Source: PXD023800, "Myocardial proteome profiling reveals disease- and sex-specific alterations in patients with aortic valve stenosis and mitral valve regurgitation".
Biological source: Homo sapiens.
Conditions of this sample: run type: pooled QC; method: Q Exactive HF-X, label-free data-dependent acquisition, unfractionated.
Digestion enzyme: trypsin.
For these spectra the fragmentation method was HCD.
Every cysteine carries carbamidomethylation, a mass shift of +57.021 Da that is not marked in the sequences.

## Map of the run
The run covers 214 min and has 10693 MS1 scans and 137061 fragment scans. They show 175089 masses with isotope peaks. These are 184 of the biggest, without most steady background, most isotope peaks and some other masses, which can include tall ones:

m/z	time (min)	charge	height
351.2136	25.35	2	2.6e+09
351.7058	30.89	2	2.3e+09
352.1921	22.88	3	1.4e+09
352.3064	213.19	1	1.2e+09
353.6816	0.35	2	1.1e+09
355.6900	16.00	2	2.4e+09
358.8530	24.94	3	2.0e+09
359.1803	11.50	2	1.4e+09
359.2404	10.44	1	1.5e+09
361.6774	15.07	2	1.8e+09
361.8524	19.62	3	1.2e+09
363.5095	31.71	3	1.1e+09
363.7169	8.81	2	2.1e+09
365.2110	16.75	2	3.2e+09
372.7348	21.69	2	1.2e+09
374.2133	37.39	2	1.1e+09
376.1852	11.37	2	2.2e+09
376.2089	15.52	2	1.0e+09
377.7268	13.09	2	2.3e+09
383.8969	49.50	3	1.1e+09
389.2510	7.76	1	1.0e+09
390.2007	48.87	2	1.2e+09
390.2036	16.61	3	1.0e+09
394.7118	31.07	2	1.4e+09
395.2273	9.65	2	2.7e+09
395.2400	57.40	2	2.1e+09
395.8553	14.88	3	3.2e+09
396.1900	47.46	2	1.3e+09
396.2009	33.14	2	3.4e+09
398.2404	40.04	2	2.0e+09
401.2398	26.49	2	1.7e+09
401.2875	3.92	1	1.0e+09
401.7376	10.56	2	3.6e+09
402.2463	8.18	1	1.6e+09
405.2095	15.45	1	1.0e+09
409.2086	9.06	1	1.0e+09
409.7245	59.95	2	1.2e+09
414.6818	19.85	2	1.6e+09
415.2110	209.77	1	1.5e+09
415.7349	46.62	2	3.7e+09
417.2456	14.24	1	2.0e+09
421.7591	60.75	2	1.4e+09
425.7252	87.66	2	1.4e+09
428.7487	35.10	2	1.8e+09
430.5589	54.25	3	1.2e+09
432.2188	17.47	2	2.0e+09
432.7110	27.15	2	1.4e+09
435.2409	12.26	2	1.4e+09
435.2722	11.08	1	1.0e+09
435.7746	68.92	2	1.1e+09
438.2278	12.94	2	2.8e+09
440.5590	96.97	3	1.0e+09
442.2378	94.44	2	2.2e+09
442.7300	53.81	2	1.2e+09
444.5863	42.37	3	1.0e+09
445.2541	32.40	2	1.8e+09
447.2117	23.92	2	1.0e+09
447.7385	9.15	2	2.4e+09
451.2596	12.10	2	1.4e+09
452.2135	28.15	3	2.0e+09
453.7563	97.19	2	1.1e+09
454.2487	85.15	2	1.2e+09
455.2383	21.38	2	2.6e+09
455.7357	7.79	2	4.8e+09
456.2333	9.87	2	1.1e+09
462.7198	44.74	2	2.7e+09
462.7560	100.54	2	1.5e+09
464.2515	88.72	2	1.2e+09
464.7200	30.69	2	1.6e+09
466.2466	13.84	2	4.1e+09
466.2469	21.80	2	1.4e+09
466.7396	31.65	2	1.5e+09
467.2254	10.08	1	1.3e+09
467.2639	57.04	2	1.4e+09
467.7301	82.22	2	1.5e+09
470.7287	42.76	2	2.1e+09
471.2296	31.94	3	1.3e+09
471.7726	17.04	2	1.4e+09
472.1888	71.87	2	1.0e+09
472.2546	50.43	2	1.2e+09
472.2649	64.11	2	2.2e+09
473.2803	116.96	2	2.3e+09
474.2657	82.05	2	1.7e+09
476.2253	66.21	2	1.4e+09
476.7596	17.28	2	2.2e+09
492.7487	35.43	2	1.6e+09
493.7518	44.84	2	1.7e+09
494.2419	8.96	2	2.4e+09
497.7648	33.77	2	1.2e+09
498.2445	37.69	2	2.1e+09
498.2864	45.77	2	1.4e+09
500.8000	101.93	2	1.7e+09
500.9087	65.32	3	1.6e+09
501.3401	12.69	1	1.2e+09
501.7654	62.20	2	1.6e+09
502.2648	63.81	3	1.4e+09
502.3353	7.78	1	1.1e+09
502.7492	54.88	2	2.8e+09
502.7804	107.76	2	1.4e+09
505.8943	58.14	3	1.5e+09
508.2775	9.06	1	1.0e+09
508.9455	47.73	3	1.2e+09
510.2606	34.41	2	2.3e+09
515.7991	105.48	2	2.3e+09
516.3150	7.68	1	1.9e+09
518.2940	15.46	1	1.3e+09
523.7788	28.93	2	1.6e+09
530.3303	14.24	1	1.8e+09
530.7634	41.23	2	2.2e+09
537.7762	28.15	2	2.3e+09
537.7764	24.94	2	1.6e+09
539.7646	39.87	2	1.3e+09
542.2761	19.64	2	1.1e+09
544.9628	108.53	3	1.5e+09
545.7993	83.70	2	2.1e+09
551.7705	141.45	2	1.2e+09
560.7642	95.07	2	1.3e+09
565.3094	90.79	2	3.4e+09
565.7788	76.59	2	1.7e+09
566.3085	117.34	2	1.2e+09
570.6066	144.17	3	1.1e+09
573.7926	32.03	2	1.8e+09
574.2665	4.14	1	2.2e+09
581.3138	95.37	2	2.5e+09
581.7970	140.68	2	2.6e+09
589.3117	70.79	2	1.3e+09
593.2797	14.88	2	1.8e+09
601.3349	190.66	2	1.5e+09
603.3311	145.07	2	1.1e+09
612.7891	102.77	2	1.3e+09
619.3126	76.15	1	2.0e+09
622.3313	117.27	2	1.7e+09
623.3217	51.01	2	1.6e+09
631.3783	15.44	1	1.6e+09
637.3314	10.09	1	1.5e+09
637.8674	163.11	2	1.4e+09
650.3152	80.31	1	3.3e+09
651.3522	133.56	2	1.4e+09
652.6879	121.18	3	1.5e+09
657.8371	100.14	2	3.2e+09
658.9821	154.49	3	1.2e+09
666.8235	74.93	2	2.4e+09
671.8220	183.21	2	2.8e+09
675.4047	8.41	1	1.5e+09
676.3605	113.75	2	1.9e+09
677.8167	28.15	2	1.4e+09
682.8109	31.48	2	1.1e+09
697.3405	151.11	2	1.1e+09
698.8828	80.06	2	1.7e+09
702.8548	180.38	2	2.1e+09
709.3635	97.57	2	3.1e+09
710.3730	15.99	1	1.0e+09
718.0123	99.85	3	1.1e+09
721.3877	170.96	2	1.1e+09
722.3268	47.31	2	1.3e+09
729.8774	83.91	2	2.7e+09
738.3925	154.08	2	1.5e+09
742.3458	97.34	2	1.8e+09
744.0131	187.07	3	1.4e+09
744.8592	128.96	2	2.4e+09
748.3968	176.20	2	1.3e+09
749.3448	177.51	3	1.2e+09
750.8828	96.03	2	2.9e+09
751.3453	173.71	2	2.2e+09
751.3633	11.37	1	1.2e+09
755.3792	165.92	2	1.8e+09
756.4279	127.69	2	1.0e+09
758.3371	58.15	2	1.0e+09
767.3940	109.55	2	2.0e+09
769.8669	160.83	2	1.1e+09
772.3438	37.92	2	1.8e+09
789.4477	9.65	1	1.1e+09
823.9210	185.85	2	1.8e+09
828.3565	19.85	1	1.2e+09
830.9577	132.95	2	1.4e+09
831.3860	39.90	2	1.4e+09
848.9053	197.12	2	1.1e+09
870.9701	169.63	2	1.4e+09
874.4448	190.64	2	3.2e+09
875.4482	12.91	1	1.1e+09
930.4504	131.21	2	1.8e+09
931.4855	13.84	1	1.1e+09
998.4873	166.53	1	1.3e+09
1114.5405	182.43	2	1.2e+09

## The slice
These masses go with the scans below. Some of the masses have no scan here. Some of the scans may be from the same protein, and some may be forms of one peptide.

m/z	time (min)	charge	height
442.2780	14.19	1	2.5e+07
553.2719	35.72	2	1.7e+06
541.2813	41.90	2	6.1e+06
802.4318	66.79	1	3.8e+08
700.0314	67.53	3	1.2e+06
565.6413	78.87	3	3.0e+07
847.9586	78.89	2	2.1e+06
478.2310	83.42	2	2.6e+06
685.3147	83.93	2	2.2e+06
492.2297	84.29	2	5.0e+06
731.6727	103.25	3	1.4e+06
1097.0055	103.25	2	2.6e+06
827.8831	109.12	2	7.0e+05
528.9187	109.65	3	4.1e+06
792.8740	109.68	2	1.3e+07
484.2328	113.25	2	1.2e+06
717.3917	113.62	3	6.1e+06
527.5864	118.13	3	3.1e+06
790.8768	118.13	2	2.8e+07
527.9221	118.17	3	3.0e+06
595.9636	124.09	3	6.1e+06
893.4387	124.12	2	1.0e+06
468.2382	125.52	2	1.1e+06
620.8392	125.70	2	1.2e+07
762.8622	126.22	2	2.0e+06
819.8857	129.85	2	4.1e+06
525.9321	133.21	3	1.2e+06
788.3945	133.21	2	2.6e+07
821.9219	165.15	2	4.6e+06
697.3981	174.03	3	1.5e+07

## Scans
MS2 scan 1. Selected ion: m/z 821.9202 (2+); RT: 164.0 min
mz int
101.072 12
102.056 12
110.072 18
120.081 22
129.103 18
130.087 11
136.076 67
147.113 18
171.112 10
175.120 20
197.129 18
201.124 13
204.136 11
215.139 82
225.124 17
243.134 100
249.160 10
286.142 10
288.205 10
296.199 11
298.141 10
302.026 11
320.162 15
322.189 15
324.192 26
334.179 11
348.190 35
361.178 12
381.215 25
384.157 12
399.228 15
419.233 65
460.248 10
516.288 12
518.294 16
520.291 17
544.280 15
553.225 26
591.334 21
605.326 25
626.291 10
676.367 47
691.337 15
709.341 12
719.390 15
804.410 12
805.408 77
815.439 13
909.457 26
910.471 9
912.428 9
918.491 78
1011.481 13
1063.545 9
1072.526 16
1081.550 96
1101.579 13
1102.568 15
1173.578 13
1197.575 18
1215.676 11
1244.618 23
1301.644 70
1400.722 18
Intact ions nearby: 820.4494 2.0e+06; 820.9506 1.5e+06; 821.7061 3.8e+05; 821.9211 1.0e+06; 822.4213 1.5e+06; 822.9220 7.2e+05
Possible sequences:
- ELVGYYIEASVAGSGK 99%
Protein: Myomesin-1 (MYOM1, P52179)
Labelled peaks:
102.06: a1+
129.10: y1-H2O+
130.09: y1-NH3+
136.08: imm Y
147.11: y1+
171.11: internal VA
204.14: y2+
215.14: a2+
225.12: b2-H2O+
243.13: b2+
320.16: internal VGY
324.19: b3-H2O+
348.19: y4+
381.22: b4-H2O+
384.16: internal GYY
399.23: b4+
419.23: y5+
518.29: y6+
544.28: b5-H2O+
605.33: y7+
676.37: y8+
805.41: y9+
918.49: y10+
1063.55: y11-H2O+
1081.55: y11+
1244.62: y12+
1301.64: y13+
1400.72: y14+

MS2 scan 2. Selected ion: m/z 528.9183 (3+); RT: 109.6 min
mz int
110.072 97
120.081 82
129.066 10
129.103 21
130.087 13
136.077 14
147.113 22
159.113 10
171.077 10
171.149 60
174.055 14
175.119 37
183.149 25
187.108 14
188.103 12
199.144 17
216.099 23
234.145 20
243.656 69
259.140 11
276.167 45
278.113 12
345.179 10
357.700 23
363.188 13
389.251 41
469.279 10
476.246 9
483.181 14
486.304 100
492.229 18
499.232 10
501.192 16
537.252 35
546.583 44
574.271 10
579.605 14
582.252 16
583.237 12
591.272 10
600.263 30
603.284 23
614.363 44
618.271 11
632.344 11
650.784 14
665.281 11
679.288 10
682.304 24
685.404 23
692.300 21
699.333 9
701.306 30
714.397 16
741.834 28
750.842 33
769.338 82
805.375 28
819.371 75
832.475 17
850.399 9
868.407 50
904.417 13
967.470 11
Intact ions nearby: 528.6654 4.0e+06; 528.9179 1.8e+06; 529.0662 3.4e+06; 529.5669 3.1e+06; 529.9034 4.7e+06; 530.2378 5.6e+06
Possible sequences:
- NTDTSVVVSW[+3.9949]EESK 90%
Protein: Myomesin-1 (MYOM1, P52179)
Labelled peaks:
129.10: y1-H2O+
130.09: y1-NH3+
147.11: y1+
188.10: a2+
216.10: b2+
234.15: y2+
345.18: y3-H2O+
363.19: y3+
492.23: y4+
501.19: b5-H2O+
600.26: b6-H2O+
618.27: b6+
665.28: y5-NH3+
682.30: y5+
699.33: b7-H2O+
769.34: y6+
850.40: y7-H2O+
868.41: y7+
967.47: y8+

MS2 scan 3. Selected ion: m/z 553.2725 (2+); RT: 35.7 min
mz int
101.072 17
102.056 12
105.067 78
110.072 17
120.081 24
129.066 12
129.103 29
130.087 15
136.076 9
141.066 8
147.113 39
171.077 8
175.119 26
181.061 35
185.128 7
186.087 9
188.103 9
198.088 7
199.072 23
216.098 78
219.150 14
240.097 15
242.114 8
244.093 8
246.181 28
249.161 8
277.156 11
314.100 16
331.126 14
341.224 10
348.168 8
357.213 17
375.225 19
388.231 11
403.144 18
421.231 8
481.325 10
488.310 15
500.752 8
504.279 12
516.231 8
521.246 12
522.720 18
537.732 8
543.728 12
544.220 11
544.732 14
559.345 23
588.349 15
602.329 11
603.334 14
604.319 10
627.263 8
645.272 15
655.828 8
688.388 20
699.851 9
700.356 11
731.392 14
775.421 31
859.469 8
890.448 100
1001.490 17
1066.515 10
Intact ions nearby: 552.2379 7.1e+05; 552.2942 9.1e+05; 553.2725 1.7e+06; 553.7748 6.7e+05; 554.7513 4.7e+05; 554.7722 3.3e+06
Possible sequences:
- SQDSEAIEVK 99%
Protein: Myomesin-1 (MYOM1, P52179)
Labelled peaks:
101.07: imm Q
102.06: imm E
129.10: y1-H2O+
130.09: y1-NH3+
147.11: y1+
185.13: internal AI
188.10: a2+
198.09: b2-H2O+
199.07: b2-NH3+
216.10: b2+
244.09: internal QD
246.18: y2+
314.10: b3-NH3+
331.13: b3+
357.21: y3-H2O+
375.23: y3+
403.14: internal DSEA
488.31: y4+
500.75: y9-H2O++
559.35: y5+
688.39: y6+
775.42: y7+
890.45: y8+
1001.49: y9-NH3+

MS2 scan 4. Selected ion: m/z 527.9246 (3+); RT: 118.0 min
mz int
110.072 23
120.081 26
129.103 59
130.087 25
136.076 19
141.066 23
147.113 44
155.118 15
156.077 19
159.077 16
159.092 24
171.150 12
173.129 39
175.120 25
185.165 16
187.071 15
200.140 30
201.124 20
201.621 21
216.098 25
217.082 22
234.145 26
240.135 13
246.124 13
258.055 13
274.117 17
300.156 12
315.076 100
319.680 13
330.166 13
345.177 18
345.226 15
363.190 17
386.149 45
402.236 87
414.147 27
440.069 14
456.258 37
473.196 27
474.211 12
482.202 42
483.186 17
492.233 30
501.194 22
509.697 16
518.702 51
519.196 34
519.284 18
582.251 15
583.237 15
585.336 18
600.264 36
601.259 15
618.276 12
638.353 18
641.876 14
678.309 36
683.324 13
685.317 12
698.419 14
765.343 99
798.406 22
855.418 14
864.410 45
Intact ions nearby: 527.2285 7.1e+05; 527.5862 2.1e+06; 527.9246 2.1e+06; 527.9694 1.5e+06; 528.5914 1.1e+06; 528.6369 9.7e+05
Possible sequences:
- NTDTSVVVSWEESK picked at isotope +1 90%
Protein: Myomesin-1 (MYOM1, P52179)
Labelled peaks:
129.10: y1-H2O+
130.09: y1-NH3+
147.11: y1+
159.09: imm W
216.10: b2+
234.15: y2+
345.18: y3-H2O+
363.19: y3+
492.23: y4+
501.19: b5-H2O+
600.26: b6-H2O+
618.28: b6+
678.31: y5+
683.32: y12++
765.34: y6+
798.41: b8-H2O+
864.41: y7+

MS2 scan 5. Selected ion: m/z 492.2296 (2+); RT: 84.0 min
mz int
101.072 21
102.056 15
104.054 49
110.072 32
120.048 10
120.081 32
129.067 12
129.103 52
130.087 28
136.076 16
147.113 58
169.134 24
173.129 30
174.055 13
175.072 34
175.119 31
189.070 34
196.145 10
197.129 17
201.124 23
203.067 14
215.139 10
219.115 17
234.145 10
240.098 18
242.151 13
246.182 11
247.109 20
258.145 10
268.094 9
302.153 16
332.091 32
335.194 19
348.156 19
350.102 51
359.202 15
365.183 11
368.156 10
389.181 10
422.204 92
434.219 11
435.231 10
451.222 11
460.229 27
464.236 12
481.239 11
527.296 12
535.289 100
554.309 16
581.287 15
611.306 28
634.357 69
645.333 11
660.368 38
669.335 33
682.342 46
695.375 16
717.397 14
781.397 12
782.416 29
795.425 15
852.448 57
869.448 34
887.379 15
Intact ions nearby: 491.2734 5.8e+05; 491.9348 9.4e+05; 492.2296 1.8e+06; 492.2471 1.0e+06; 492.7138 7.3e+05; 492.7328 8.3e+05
Possible sequences:
- DSM[+15.9949]VLGW[+31.9898]K 90%
Protein: Myomesin-1 (MYOM1, P52179)
Labelled peaks:
104.05: imm M
129.10: y1-H2O+
130.09: y1-NH3+
147.11: y1+
175.07: a2+
203.07: b2+
332.09: b3-H2O+
348.16: y2-NH3+
350.10: b3+
365.18: y2+
389.18: internal LGW[+31.9898]
422.20: y3+
460.23: p-CH4SO++
535.29: y4+
634.36: y5+
717.40: y6-CH4SO+
781.40: y6+

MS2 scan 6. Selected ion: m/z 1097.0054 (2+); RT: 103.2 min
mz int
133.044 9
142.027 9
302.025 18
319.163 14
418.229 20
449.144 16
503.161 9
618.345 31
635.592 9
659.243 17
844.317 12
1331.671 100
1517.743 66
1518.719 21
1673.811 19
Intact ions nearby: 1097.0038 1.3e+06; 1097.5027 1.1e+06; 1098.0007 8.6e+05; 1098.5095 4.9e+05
Possible sequences:
- CSNSAGVGEPSEATEVTVVGDK 90%
Protein: Myomesin-1 (MYOM1, P52179)
Labelled peaks:
133.04: a1+
319.16: y3+
418.23: y4+
449.14: b4+
503.16: b5-NH3+
618.35: y6+
659.24: b7-NH3+
844.32: b9-H2O+
1331.67: y13+
1517.74: y15+
1673.81: y17+

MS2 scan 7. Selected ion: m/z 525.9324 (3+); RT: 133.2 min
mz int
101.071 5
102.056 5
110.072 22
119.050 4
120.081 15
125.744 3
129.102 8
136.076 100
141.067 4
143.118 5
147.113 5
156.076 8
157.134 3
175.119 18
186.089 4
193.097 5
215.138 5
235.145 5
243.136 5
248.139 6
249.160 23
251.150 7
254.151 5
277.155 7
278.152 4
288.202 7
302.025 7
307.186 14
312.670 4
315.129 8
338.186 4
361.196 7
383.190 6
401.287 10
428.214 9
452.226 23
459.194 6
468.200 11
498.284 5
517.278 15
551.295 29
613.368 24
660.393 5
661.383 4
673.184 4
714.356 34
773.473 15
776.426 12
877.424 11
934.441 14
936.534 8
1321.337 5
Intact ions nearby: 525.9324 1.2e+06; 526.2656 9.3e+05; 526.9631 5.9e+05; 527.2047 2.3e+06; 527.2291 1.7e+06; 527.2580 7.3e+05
Possible sequences:
- IGGAEITGYYVNYR 99%
Protein: Myomesin-1 (MYOM1, P52179)
Labelled peaks:
102.06: imm E
136.08: imm Y
143.12: a2+
175.12: y1+
186.09: internal GGA
215.14: internal IT
243.14: internal EI
315.13: internal GGAE
338.19: y2+
428.21: b5+
452.23: y3+
551.30: y4+
714.36: y5+
877.42: y6+
934.44: y7+

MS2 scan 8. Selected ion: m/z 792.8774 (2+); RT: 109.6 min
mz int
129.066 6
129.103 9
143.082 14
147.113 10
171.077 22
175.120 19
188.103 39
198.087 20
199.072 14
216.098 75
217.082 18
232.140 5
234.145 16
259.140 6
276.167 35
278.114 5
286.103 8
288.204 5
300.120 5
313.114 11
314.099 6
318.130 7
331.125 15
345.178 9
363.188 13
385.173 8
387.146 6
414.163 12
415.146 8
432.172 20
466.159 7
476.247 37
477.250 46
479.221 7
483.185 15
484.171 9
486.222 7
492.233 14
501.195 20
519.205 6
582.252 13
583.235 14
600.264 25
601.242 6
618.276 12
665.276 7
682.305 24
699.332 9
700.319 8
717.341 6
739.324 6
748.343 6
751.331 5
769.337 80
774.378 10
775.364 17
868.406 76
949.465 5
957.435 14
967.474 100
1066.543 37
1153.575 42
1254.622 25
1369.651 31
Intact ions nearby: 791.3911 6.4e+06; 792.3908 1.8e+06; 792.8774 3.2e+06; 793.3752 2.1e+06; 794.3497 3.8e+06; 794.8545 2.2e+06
Same neutral mass as scan 2, at another charge and at about the same time. Shared peaks include that scan's y1+, y2+, y3+, y4+, y5+, y6+, y7+ and y8+.
Possible sequences:
- NTDTSVVVSW[+3.9949]EESK 90%
Protein: Myomesin-1 (MYOM1, P52179)
Labelled peaks:
129.10: y1-H2O+
147.11: y1+
188.10: a2+
198.09: b2-H2O+
199.07: b2-NH3+
216.10: b2+
217.08: internal TD
234.15: y2+
278.11: internal SW[+3.9949]
300.12: internal TDT-H2O
313.11: b3-H2O+
314.10: b3-NH3+
318.13: internal TDT
331.13: b3+
345.18: y3-H2O+
363.19: y3+
414.16: b4-H2O+
415.15: b4-NH3+
432.17: b4+
492.23: y4+
501.20: b5-H2O+
519.21: b5+
600.26: b6-H2O+
601.24: b6-NH3+
618.28: b6+
665.28: y5-NH3+
682.31: y5+
699.33: b7-H2O+
700.32: b7-NH3+
717.34: b7+
751.33: y6-H2O+
769.34: y6+
868.41: y7+
949.47: y8-H2O+
967.47: y8+
1066.54: y9+
1153.58: y10+
1254.62: y11+
1369.65: y12+

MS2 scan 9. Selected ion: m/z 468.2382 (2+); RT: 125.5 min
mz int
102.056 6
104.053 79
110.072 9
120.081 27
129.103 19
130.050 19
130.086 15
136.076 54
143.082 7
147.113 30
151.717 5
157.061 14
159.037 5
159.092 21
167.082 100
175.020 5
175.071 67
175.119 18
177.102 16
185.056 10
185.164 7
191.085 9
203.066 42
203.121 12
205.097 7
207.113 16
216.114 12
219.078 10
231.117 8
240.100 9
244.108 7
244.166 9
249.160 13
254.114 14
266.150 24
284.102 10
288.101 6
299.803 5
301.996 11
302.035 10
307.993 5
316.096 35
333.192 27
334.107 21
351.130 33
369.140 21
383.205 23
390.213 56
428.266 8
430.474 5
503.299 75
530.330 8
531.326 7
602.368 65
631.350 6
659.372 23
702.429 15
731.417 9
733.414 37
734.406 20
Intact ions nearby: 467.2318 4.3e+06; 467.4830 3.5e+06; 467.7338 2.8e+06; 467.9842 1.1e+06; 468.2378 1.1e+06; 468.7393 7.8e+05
Compared with scan 5, this peptide measures about 47.98 Da lighter. Recurring here: scan 5's b2+ and y1+. Moved by the same mass: scan 5's y6+ to 733.41.
Possible sequences:
- DSMVLGWK 99%
Protein: Myomesin-1 (MYOM1, P52179)
Labelled peaks:
104.05: imm M
129.10: y1-H2O+
130.09: y1-NH3+
147.11: y1+
159.09: imm W
175.07: a2+
185.06: b2-H2O+
191.09: internal SM-CO
203.07: b2+
203.12: internal MV-CO
216.11: internal GW-CO
219.08: internal SM
231.12: internal MV
244.11: internal GW
316.10: b3-H2O+
333.19: y2+
334.11: b3+
390.21: y3+
503.30: y4+
602.37: y5+
733.41: y6+

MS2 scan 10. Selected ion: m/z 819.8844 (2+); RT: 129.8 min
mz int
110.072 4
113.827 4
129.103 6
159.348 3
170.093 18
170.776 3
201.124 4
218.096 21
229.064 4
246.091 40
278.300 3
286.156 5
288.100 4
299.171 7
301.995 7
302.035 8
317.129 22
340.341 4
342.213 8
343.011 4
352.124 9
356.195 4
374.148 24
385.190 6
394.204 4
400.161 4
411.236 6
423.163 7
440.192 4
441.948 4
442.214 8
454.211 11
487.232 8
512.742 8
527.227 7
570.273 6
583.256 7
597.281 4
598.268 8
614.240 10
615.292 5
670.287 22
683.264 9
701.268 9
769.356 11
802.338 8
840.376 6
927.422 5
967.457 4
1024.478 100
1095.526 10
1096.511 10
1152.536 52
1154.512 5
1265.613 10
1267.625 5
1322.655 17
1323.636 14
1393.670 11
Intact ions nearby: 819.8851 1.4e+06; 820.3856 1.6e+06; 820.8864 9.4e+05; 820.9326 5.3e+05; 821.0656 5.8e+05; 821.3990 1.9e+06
Possible sequences:
- NMAGLGAPSAVSECFK 99%
Protein: Myomesin-1 (MYOM1, P52179)
Labelled peaks:
129.10: y1-H2O+
218.10: a2+
229.06: b2-NH3+
246.09: b2+
299.17: internal AGLG
317.13: b3+
374.15: b4+
454.21: y3+
487.23: b5+
512.74: y9++
527.23: b6-NH3+
583.26: y4+
597.28: b7-H2O+
598.27: b7-NH3+
615.29: b7+
670.29: y5+
769.36: y6+
927.42: y8+
1024.48: y9+
1095.53: y10+
1152.54: y11+
1265.61: y12+
1322.66: y13+
1393.67: y14+

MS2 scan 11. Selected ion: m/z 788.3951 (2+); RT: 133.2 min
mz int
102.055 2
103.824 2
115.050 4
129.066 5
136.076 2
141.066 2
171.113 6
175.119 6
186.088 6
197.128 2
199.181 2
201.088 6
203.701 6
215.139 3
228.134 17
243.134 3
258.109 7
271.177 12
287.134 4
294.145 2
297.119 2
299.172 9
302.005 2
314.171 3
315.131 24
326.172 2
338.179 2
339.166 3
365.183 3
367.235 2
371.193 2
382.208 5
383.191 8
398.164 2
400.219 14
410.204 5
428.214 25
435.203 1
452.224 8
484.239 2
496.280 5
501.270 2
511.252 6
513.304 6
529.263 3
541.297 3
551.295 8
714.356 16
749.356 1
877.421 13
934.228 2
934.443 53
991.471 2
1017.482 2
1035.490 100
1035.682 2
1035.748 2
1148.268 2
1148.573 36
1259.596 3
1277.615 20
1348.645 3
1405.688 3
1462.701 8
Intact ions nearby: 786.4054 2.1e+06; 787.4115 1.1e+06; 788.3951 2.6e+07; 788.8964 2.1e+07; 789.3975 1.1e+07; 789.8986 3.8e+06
Same neutral mass as scan 7, at another charge and at about the same time. The peaks in common include scan 7's b5+, y1+, y2+, y3+, y4+, y5+, y6+ and y7+.
Possible sequences:
- IGGAEITGYYVNYR 99%
Protein: Myomesin-1 (MYOM1, P52179)
Labelled peaks:
102.06: imm E
115.05: internal GG
129.07: internal GA
136.08: imm Y
171.11: b2+
175.12: y1+
186.09: internal GGA
197.13: internal IT-H2O
201.09: internal AE
215.14: internal IT
228.13: b3+
243.13: internal EI
258.11: internal GAE
271.18: a4+
299.17: b4+
314.17: internal AEI
315.13: internal GGAE
338.18: y2+
371.19: internal GAEI
400.22: a5+
410.20: b5-H2O+
428.21: b5+
435.20: y3-NH3+
452.22: y3+
513.30: a6+
541.30: b6+
551.30: y4+
714.36: y5+
877.42: y6+
934.44: y7+
1017.48: y8-H2O+
1035.49: y8+
1148.57: y9+
1259.60: y10-H2O+
1277.62: y10+
1348.65: y11+
1405.69: y12+
1462.70: y13+

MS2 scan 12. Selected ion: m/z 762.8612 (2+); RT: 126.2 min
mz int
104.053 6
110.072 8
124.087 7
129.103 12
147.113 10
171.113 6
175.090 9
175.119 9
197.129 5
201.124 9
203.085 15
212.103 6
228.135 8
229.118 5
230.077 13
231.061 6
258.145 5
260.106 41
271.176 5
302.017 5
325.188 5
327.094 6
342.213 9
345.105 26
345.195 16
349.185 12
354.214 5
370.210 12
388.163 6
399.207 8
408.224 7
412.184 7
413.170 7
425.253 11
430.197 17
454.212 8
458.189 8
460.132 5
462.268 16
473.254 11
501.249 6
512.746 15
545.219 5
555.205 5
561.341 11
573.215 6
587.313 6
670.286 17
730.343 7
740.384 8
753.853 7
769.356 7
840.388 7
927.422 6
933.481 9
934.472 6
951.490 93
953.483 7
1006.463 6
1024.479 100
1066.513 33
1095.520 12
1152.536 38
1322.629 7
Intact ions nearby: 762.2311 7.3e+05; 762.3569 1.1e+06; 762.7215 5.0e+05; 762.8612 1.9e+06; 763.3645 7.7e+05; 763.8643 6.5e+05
Compared with scan 10, the neutral mass is about 114.05 Da lighter. Shared peaks include scan 10's y3+, y5+, y6+, y8+, y9+, y9++, y10+ and y11+. Moved by the same mass: scan 10's b3+ to 203.09 (b2+ here), b4+ to 260.11 (b3+ here), b7+ to 501.25 (b6+ here).
Possible sequences:
- MAGLGAPSAVSECFK 99%
Protein: Myomesin-1 (MYOM1, P52179)
Labelled peaks:
104.05: imm M
129.10: y1-H2O+
147.11: y1+
175.09: a2+
203.09: b2+
228.14: internal GLG
258.15: internal SAV
260.11: b3+
412.18: y7-NH3++
454.21: y3+
473.25: a6+
501.25: b6+
512.75: y9++
670.29: y5+
753.85: p-H2O++
769.36: y6+
840.39: y7+
927.42: y8+
1006.46: y9-H2O+
1024.48: y9+
1095.52: y10+
1152.54: y11+

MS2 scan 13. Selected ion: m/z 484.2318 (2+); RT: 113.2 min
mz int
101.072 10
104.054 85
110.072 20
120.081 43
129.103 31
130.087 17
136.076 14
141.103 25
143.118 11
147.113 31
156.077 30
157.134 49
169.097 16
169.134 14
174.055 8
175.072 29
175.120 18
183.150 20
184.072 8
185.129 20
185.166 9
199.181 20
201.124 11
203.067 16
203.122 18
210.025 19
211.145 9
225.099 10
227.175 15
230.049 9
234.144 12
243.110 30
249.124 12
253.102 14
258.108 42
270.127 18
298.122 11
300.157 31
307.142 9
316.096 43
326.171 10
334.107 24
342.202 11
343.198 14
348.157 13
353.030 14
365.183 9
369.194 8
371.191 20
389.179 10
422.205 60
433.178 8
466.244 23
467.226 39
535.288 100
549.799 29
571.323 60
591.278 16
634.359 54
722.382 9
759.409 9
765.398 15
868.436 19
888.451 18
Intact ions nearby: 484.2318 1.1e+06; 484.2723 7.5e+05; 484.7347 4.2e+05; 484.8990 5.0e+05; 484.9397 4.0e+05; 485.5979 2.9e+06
Compared with scan 5, this peptide measures about 16.00 Da lighter. Recurring here: scan 5's b2+, y1+, y2+, y3+, y4+ and y5+. Moved by the same mass: that scan's b3+ to 334.11, y6+ to 765.40.
Possible sequences:
- DSMVLGW[+31.9898]K 90%
Protein: Myomesin-1 (MYOM1, P52179)
Labelled peaks:
104.05: imm M
129.10: y1-H2O+
130.09: y1-NH3+
147.11: y1+
175.07: a2+
203.07: b2+
316.10: b3-H2O+
334.11: b3+
348.16: y2-NH3+
365.18: y2+
422.21: y3+
433.18: b4+
535.29: y4+
634.36: y5+
765.40: y6+

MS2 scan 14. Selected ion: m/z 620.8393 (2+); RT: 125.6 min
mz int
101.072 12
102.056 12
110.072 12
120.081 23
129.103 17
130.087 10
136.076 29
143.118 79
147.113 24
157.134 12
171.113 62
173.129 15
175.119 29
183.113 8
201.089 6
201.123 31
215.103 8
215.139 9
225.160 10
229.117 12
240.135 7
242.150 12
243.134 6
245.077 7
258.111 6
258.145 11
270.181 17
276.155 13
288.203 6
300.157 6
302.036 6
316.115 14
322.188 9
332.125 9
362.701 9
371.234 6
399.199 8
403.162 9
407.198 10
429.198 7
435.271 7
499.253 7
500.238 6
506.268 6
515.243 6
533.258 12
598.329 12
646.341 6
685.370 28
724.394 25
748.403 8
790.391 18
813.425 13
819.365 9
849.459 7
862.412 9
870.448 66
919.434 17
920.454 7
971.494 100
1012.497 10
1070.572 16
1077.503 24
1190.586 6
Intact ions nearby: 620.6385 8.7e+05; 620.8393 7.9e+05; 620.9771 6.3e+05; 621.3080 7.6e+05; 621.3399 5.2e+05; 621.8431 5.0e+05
Possible sequences:
- GLVTGQSYIFR 99%
Protein: Myomesin-1 (MYOM1, P52179)
Labelled peaks:
101.07: imm Q
120.08: imm F
136.08: imm Y
143.12: a2+
171.11: b2+
173.13: internal VT-CO
175.12: y1+
183.11: internal VT-H2O
201.12: internal VT
240.14: internal VTG-H2O
258.15: internal VTG
270.18: b3+
322.19: y2+
435.27: y3+
598.33: y4+
685.37: y5+
813.43: y6+
870.45: y7+
971.49: y8+
1070.57: y9+

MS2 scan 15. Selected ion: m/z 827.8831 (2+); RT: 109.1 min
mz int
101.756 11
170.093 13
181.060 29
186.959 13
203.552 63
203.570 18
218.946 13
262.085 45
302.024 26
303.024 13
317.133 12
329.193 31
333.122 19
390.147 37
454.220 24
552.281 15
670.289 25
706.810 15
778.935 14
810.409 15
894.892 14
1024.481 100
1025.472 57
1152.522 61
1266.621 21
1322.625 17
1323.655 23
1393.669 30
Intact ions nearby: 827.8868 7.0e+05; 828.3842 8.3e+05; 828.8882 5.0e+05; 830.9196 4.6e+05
Relative to scan 10, the neutral mass is about 16.00 Da heavier. The peaks in common include that scan's y3+, y5+, y9+, y11+ and y14+. Shifted by that mass: scan 10's b2+ to 262.09, b3+ to 333.12, b4+ to 390.15.
Possible sequences:
- NM[+15.9949]AGLGAPSAVSECFK 90%
Protein: Myomesin-1 (MYOM1, P52179)
Labelled peaks:
262.09: b2+
333.12: b3+
390.15: b4+
454.22: y3+
670.29: y5+
1024.48: y9+
1152.52: y11+
1322.63: y13+
1393.67: y14+

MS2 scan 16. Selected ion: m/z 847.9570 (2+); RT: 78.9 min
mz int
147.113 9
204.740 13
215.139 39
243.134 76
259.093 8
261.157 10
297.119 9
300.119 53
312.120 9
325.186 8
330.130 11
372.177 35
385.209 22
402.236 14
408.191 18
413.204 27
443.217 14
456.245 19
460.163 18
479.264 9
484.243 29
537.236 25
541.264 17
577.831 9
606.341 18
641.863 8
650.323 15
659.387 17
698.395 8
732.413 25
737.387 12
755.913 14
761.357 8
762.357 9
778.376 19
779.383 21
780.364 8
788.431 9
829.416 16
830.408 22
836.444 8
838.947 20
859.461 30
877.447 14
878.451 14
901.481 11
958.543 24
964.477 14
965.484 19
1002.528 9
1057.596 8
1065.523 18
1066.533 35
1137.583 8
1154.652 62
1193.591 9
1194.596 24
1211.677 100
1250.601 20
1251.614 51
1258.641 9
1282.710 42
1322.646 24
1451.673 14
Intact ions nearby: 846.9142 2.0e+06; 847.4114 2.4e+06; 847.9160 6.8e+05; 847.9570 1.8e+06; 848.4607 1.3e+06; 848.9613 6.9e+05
Possible sequences:
- PSDLAGPVVAETRPGTK 99%
Protein: Myomesin-1 (MYOM1, P52179)
Labelled peaks:
147.11: y1+
300.12: b3+
325.19: internal AGPV
385.21: y4-NH3+
402.24: y4+
413.20: b4+
456.25: a5+
484.24: b5+
541.26: b6+
577.83: y11++
606.34: y12++
641.86: y13++
659.39: y6+
698.40: y14++
737.39: b8+
755.91: y15++
788.43: y7+
836.44: b9+
838.95: p-H2O++
859.46: y8+
958.54: y9+
1057.60: y10+
1137.58: b12+
1154.65: y11+
1211.68: y12+
1282.71: y13+

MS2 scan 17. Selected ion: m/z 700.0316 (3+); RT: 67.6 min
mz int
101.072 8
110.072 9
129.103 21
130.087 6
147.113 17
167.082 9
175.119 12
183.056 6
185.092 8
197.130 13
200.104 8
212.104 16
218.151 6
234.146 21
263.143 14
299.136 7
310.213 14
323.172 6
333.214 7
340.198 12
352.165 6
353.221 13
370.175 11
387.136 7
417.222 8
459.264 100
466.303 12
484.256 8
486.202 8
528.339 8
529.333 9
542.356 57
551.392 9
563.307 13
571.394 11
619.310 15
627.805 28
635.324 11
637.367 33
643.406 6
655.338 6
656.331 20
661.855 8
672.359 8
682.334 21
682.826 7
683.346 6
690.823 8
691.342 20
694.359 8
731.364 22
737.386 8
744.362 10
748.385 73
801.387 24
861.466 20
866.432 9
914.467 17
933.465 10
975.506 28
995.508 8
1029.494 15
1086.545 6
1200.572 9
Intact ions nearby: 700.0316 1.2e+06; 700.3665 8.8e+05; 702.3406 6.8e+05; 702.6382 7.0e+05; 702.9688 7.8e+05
Possible sequences:
- PNKPSLPSSSQNLGQTEVSK 99%
Protein: Myomesin-1 (MYOM1, P52179)
Labelled peaks:
101.07: imm Q
129.10: y1-H2O+
130.09: y1-NH3+
147.11: y1+
212.10: b2+
234.15: y2+
323.17: b3-NH3+
333.21: y3+
340.20: b3+
563.31: y5+
619.31: b12++
637.37: b6+
682.83: y13++
694.36: p-NH3+++
731.36: y14++
748.39: y7+
861.47: y8+
975.51: y9+
995.51: b10+
1086.55: y10-NH3+

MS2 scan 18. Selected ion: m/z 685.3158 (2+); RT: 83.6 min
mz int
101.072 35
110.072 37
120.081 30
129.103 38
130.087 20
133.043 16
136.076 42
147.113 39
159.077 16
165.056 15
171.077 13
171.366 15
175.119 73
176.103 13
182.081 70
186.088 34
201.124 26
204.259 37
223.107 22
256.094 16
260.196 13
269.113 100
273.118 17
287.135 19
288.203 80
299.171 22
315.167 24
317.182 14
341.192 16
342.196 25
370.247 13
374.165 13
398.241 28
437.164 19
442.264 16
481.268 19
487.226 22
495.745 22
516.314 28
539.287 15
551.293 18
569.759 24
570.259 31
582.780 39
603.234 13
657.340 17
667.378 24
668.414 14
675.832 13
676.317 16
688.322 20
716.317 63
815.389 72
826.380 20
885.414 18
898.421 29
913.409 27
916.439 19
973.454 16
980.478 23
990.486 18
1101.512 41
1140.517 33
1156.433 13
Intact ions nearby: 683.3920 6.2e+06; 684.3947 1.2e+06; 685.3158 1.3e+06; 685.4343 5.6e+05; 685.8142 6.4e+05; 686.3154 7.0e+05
Possible sequences:
- FTCHGLVTGQSY 99%
Protein: Myomesin-1 (MYOM1, P52179)
Labelled peaks:
101.07: imm Q
110.07: imm H
120.08: imm F
133.04: imm C(cam)
136.08: imm Y
182.08: y1+
269.11: y2+
273.12: internal GQS
287.14: internal TGQ
374.17: internal TGQS
437.16: y4-NH3+
487.23: b9++
603.23: b5+
688.32: a6+
716.32: b6+
815.39: b7+
898.42: b8-H2O+
916.44: b8+
973.45: b9+
1101.51: b10+

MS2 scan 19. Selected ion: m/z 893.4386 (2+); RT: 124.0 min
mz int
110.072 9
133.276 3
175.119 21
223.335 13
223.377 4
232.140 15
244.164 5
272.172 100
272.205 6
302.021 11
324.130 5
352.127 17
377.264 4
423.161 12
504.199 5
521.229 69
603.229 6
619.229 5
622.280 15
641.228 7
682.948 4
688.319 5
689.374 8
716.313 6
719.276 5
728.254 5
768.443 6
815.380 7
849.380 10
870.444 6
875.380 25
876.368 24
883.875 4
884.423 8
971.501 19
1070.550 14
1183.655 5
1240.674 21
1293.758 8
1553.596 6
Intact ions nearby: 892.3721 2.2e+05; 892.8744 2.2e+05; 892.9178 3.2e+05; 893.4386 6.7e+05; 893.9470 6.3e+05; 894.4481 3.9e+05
Relative to scan 18, this peptide measures about 416.25 Da heavier. Shared peaks include that scan's b5+, b6+ and b7+.
Possible sequences:
- FTCHGLVTGQSYIFR 99%
Protein: Myomesin-1 (MYOM1, P52179)
Labelled peaks:
110.07: imm H
175.12: y1+
603.23: b5+
688.32: a6+
689.37: y12++
716.31: b6+
815.38: b7+
870.44: y7+
884.42: p-H2O++
971.50: y8+
1070.55: y9+
1183.66: y10+
1240.67: y11+

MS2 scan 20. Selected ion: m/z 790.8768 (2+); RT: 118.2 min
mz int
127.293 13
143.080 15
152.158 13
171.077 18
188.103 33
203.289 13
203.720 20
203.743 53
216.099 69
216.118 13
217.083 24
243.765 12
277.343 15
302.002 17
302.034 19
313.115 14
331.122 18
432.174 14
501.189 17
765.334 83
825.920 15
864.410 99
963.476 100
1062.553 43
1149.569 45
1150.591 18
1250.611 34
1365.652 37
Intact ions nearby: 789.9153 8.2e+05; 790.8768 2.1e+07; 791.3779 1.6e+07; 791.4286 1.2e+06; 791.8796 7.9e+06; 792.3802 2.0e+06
Against scan 2, the neutral mass is about 3.99 Da lighter. The peaks in common include scan 2's b2+. Moved by the same mass: that scan's y6+ to 765.33, y7+ to 864.41, y8+ to 963.48.
Possible sequences:
- NTDTSVVVSWEESK 99%
Protein: Myomesin-1 (MYOM1, P52179)
Labelled peaks:
188.10: a2+
216.10: b2+
217.08: internal TD
313.12: b3-H2O+
331.12: b3+
432.17: b4+
501.19: b5-H2O+
765.33: y6+
864.41: y7+
963.48: y8+
1062.55: y9+
1149.57: y10+
1250.61: y11+
1365.65: y12+

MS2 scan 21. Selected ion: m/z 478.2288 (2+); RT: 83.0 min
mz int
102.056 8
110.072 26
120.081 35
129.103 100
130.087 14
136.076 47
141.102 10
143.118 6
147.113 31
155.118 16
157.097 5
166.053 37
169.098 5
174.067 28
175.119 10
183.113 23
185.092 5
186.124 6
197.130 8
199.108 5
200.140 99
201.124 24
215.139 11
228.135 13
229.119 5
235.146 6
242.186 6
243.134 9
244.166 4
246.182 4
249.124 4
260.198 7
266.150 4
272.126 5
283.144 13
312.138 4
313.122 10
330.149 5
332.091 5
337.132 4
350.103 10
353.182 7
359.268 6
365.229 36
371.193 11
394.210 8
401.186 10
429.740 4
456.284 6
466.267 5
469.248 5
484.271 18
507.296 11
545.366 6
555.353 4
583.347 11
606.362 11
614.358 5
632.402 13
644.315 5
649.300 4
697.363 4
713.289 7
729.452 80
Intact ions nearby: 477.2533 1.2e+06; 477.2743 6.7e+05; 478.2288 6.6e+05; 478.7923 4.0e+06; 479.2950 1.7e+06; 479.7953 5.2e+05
Possible sequences:
- DSM[+15.9949]VLGW[+3.9949]K 40%
- something else 60%
Protein: Myomesin-1 (MYOM1, P52179), if the peptide is right
Labelled peaks:
129.10: y1-H2O+
130.09: y1-NH3+
147.11: y1+
332.09: b3-H2O+
350.10: b3+
394.21: y3+
507.30: y4+
606.36: y5+

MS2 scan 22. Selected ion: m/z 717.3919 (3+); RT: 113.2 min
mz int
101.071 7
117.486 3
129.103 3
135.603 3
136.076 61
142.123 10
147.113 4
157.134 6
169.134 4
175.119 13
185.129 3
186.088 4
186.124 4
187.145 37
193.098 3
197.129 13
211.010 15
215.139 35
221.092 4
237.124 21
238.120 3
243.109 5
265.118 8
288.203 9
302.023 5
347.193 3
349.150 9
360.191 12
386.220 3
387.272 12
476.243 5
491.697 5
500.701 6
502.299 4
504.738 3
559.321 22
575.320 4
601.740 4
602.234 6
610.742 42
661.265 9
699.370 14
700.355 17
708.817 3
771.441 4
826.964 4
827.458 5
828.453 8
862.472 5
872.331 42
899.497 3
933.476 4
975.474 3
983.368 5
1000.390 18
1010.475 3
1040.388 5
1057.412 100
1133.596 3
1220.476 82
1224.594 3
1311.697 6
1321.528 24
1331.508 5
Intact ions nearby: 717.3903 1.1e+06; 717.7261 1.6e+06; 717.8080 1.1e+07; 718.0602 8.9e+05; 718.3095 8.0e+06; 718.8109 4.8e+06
Possible sequences:
- AINQAGVGKPSDLAGPVVAETR 80%
- something else 20%
Protein: Myomesin-1 (MYOM1, P52179), if the peptide is right
Labelled peaks:
101.07: imm Q
157.13: a2+
175.12: y1+
185.13: b2+
386.22: y7++
476.24: y4+
575.32: y5+
771.44: y7+
826.96: y17++
828.45: y8+
862.47: y18++
899.50: y9+
1311.70: y13+

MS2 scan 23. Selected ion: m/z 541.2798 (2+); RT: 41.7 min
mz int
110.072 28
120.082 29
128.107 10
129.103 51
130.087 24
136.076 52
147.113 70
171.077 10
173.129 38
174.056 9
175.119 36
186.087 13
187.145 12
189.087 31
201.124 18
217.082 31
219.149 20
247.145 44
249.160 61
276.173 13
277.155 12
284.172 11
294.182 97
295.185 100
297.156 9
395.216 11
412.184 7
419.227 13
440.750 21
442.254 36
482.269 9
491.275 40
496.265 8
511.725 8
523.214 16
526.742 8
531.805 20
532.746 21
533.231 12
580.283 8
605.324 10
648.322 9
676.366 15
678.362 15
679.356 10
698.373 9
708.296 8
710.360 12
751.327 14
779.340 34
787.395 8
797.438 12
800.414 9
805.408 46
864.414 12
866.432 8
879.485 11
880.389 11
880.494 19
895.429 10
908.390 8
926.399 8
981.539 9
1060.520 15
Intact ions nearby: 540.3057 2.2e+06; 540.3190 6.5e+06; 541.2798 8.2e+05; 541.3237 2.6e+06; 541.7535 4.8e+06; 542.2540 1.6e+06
Against scan 1, the neutral mass is about 561.28 Da lighter. Shared peaks include scan 1's y1+, y5+, y7+, y8+ and y9+.
Possible sequences:
- YIEASVAGSGK 99%
Protein: Myomesin-1 (MYOM1, P52179)
Labelled peaks:
129.10: y1-H2O+
130.09: y1-NH3+
136.08: imm Y
147.11: y1+
249.16: a2+
277.16: b2+
419.23: y5+
605.32: y7+
676.37: y8+
787.40: y9-H2O+
805.41: y9+

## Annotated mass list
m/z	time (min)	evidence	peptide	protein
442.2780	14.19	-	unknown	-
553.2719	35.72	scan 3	SQDSEAIEVK	MYOM1
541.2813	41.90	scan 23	YIEASVAGSGK	MYOM1
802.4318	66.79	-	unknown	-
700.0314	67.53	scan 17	PNKPSLPSSSQNLGQTEVSK	MYOM1
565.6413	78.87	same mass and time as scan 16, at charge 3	PSDLAGPVVAETRPGTK	MYOM1
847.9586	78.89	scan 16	PSDLAGPVVAETRPGTK	MYOM1
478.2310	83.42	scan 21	DSM[+15.9949]VLGW[+3.9949]K (only a guess)	MYOM1, if the peptide is right
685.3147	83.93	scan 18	FTCHGLVTGQSY	MYOM1
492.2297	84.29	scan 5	DSM[+15.9949]VLGW[+31.9898]K	MYOM1
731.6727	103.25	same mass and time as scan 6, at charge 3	CSNSAGVGEPSEATEVTVVGDK	MYOM1
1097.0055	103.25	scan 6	CSNSAGVGEPSEATEVTVVGDK	MYOM1
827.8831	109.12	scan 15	NM[+15.9949]AGLGAPSAVSECFK	MYOM1
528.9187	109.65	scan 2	NTDTSVVVSW[+3.9949]EESK	MYOM1
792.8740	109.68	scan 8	NTDTSVVVSW[+3.9949]EESK	MYOM1
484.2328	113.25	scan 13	DSMVLGW[+31.9898]K	MYOM1
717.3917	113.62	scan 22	AINQAGVGKPSDLAGPVVAETR (uncertain)	MYOM1, if the peptide is right
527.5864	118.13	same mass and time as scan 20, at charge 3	NTDTSVVVSWEESK	MYOM1
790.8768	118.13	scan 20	NTDTSVVVSWEESK	MYOM1
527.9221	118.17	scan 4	NTDTSVVVSWEESK picked at isotope +1	MYOM1
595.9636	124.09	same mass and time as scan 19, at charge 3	FTCHGLVTGQSYIFR	MYOM1
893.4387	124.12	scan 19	FTCHGLVTGQSYIFR	MYOM1
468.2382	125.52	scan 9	DSMVLGWK	MYOM1
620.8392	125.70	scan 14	GLVTGQSYIFR	MYOM1
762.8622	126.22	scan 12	MAGLGAPSAVSECFK	MYOM1
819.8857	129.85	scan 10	NMAGLGAPSAVSECFK	MYOM1
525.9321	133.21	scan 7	IGGAEITGYYVNYR	MYOM1
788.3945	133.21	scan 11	IGGAEITGYYVNYR	MYOM1
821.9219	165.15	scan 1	ELVGYYIEASVAGSGK	MYOM1
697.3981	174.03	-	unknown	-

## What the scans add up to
- Scans 1, 2, 3, 4, 5, 6, 7, 8, 9, 10, 11, 12, 13, 14, 15, 16, 17, 18, 19, 20 and 23: 14 peptides of Myomesin-1 (MYOM1, P52179). These scans cover residues 714-735, 750-763, 767-782, 796-810, 823-832, 879-898, 948-955, 960-973, 1015-1030 and 1126-1142 of its 1685 residues. Scans 21 and 22 may belong here too.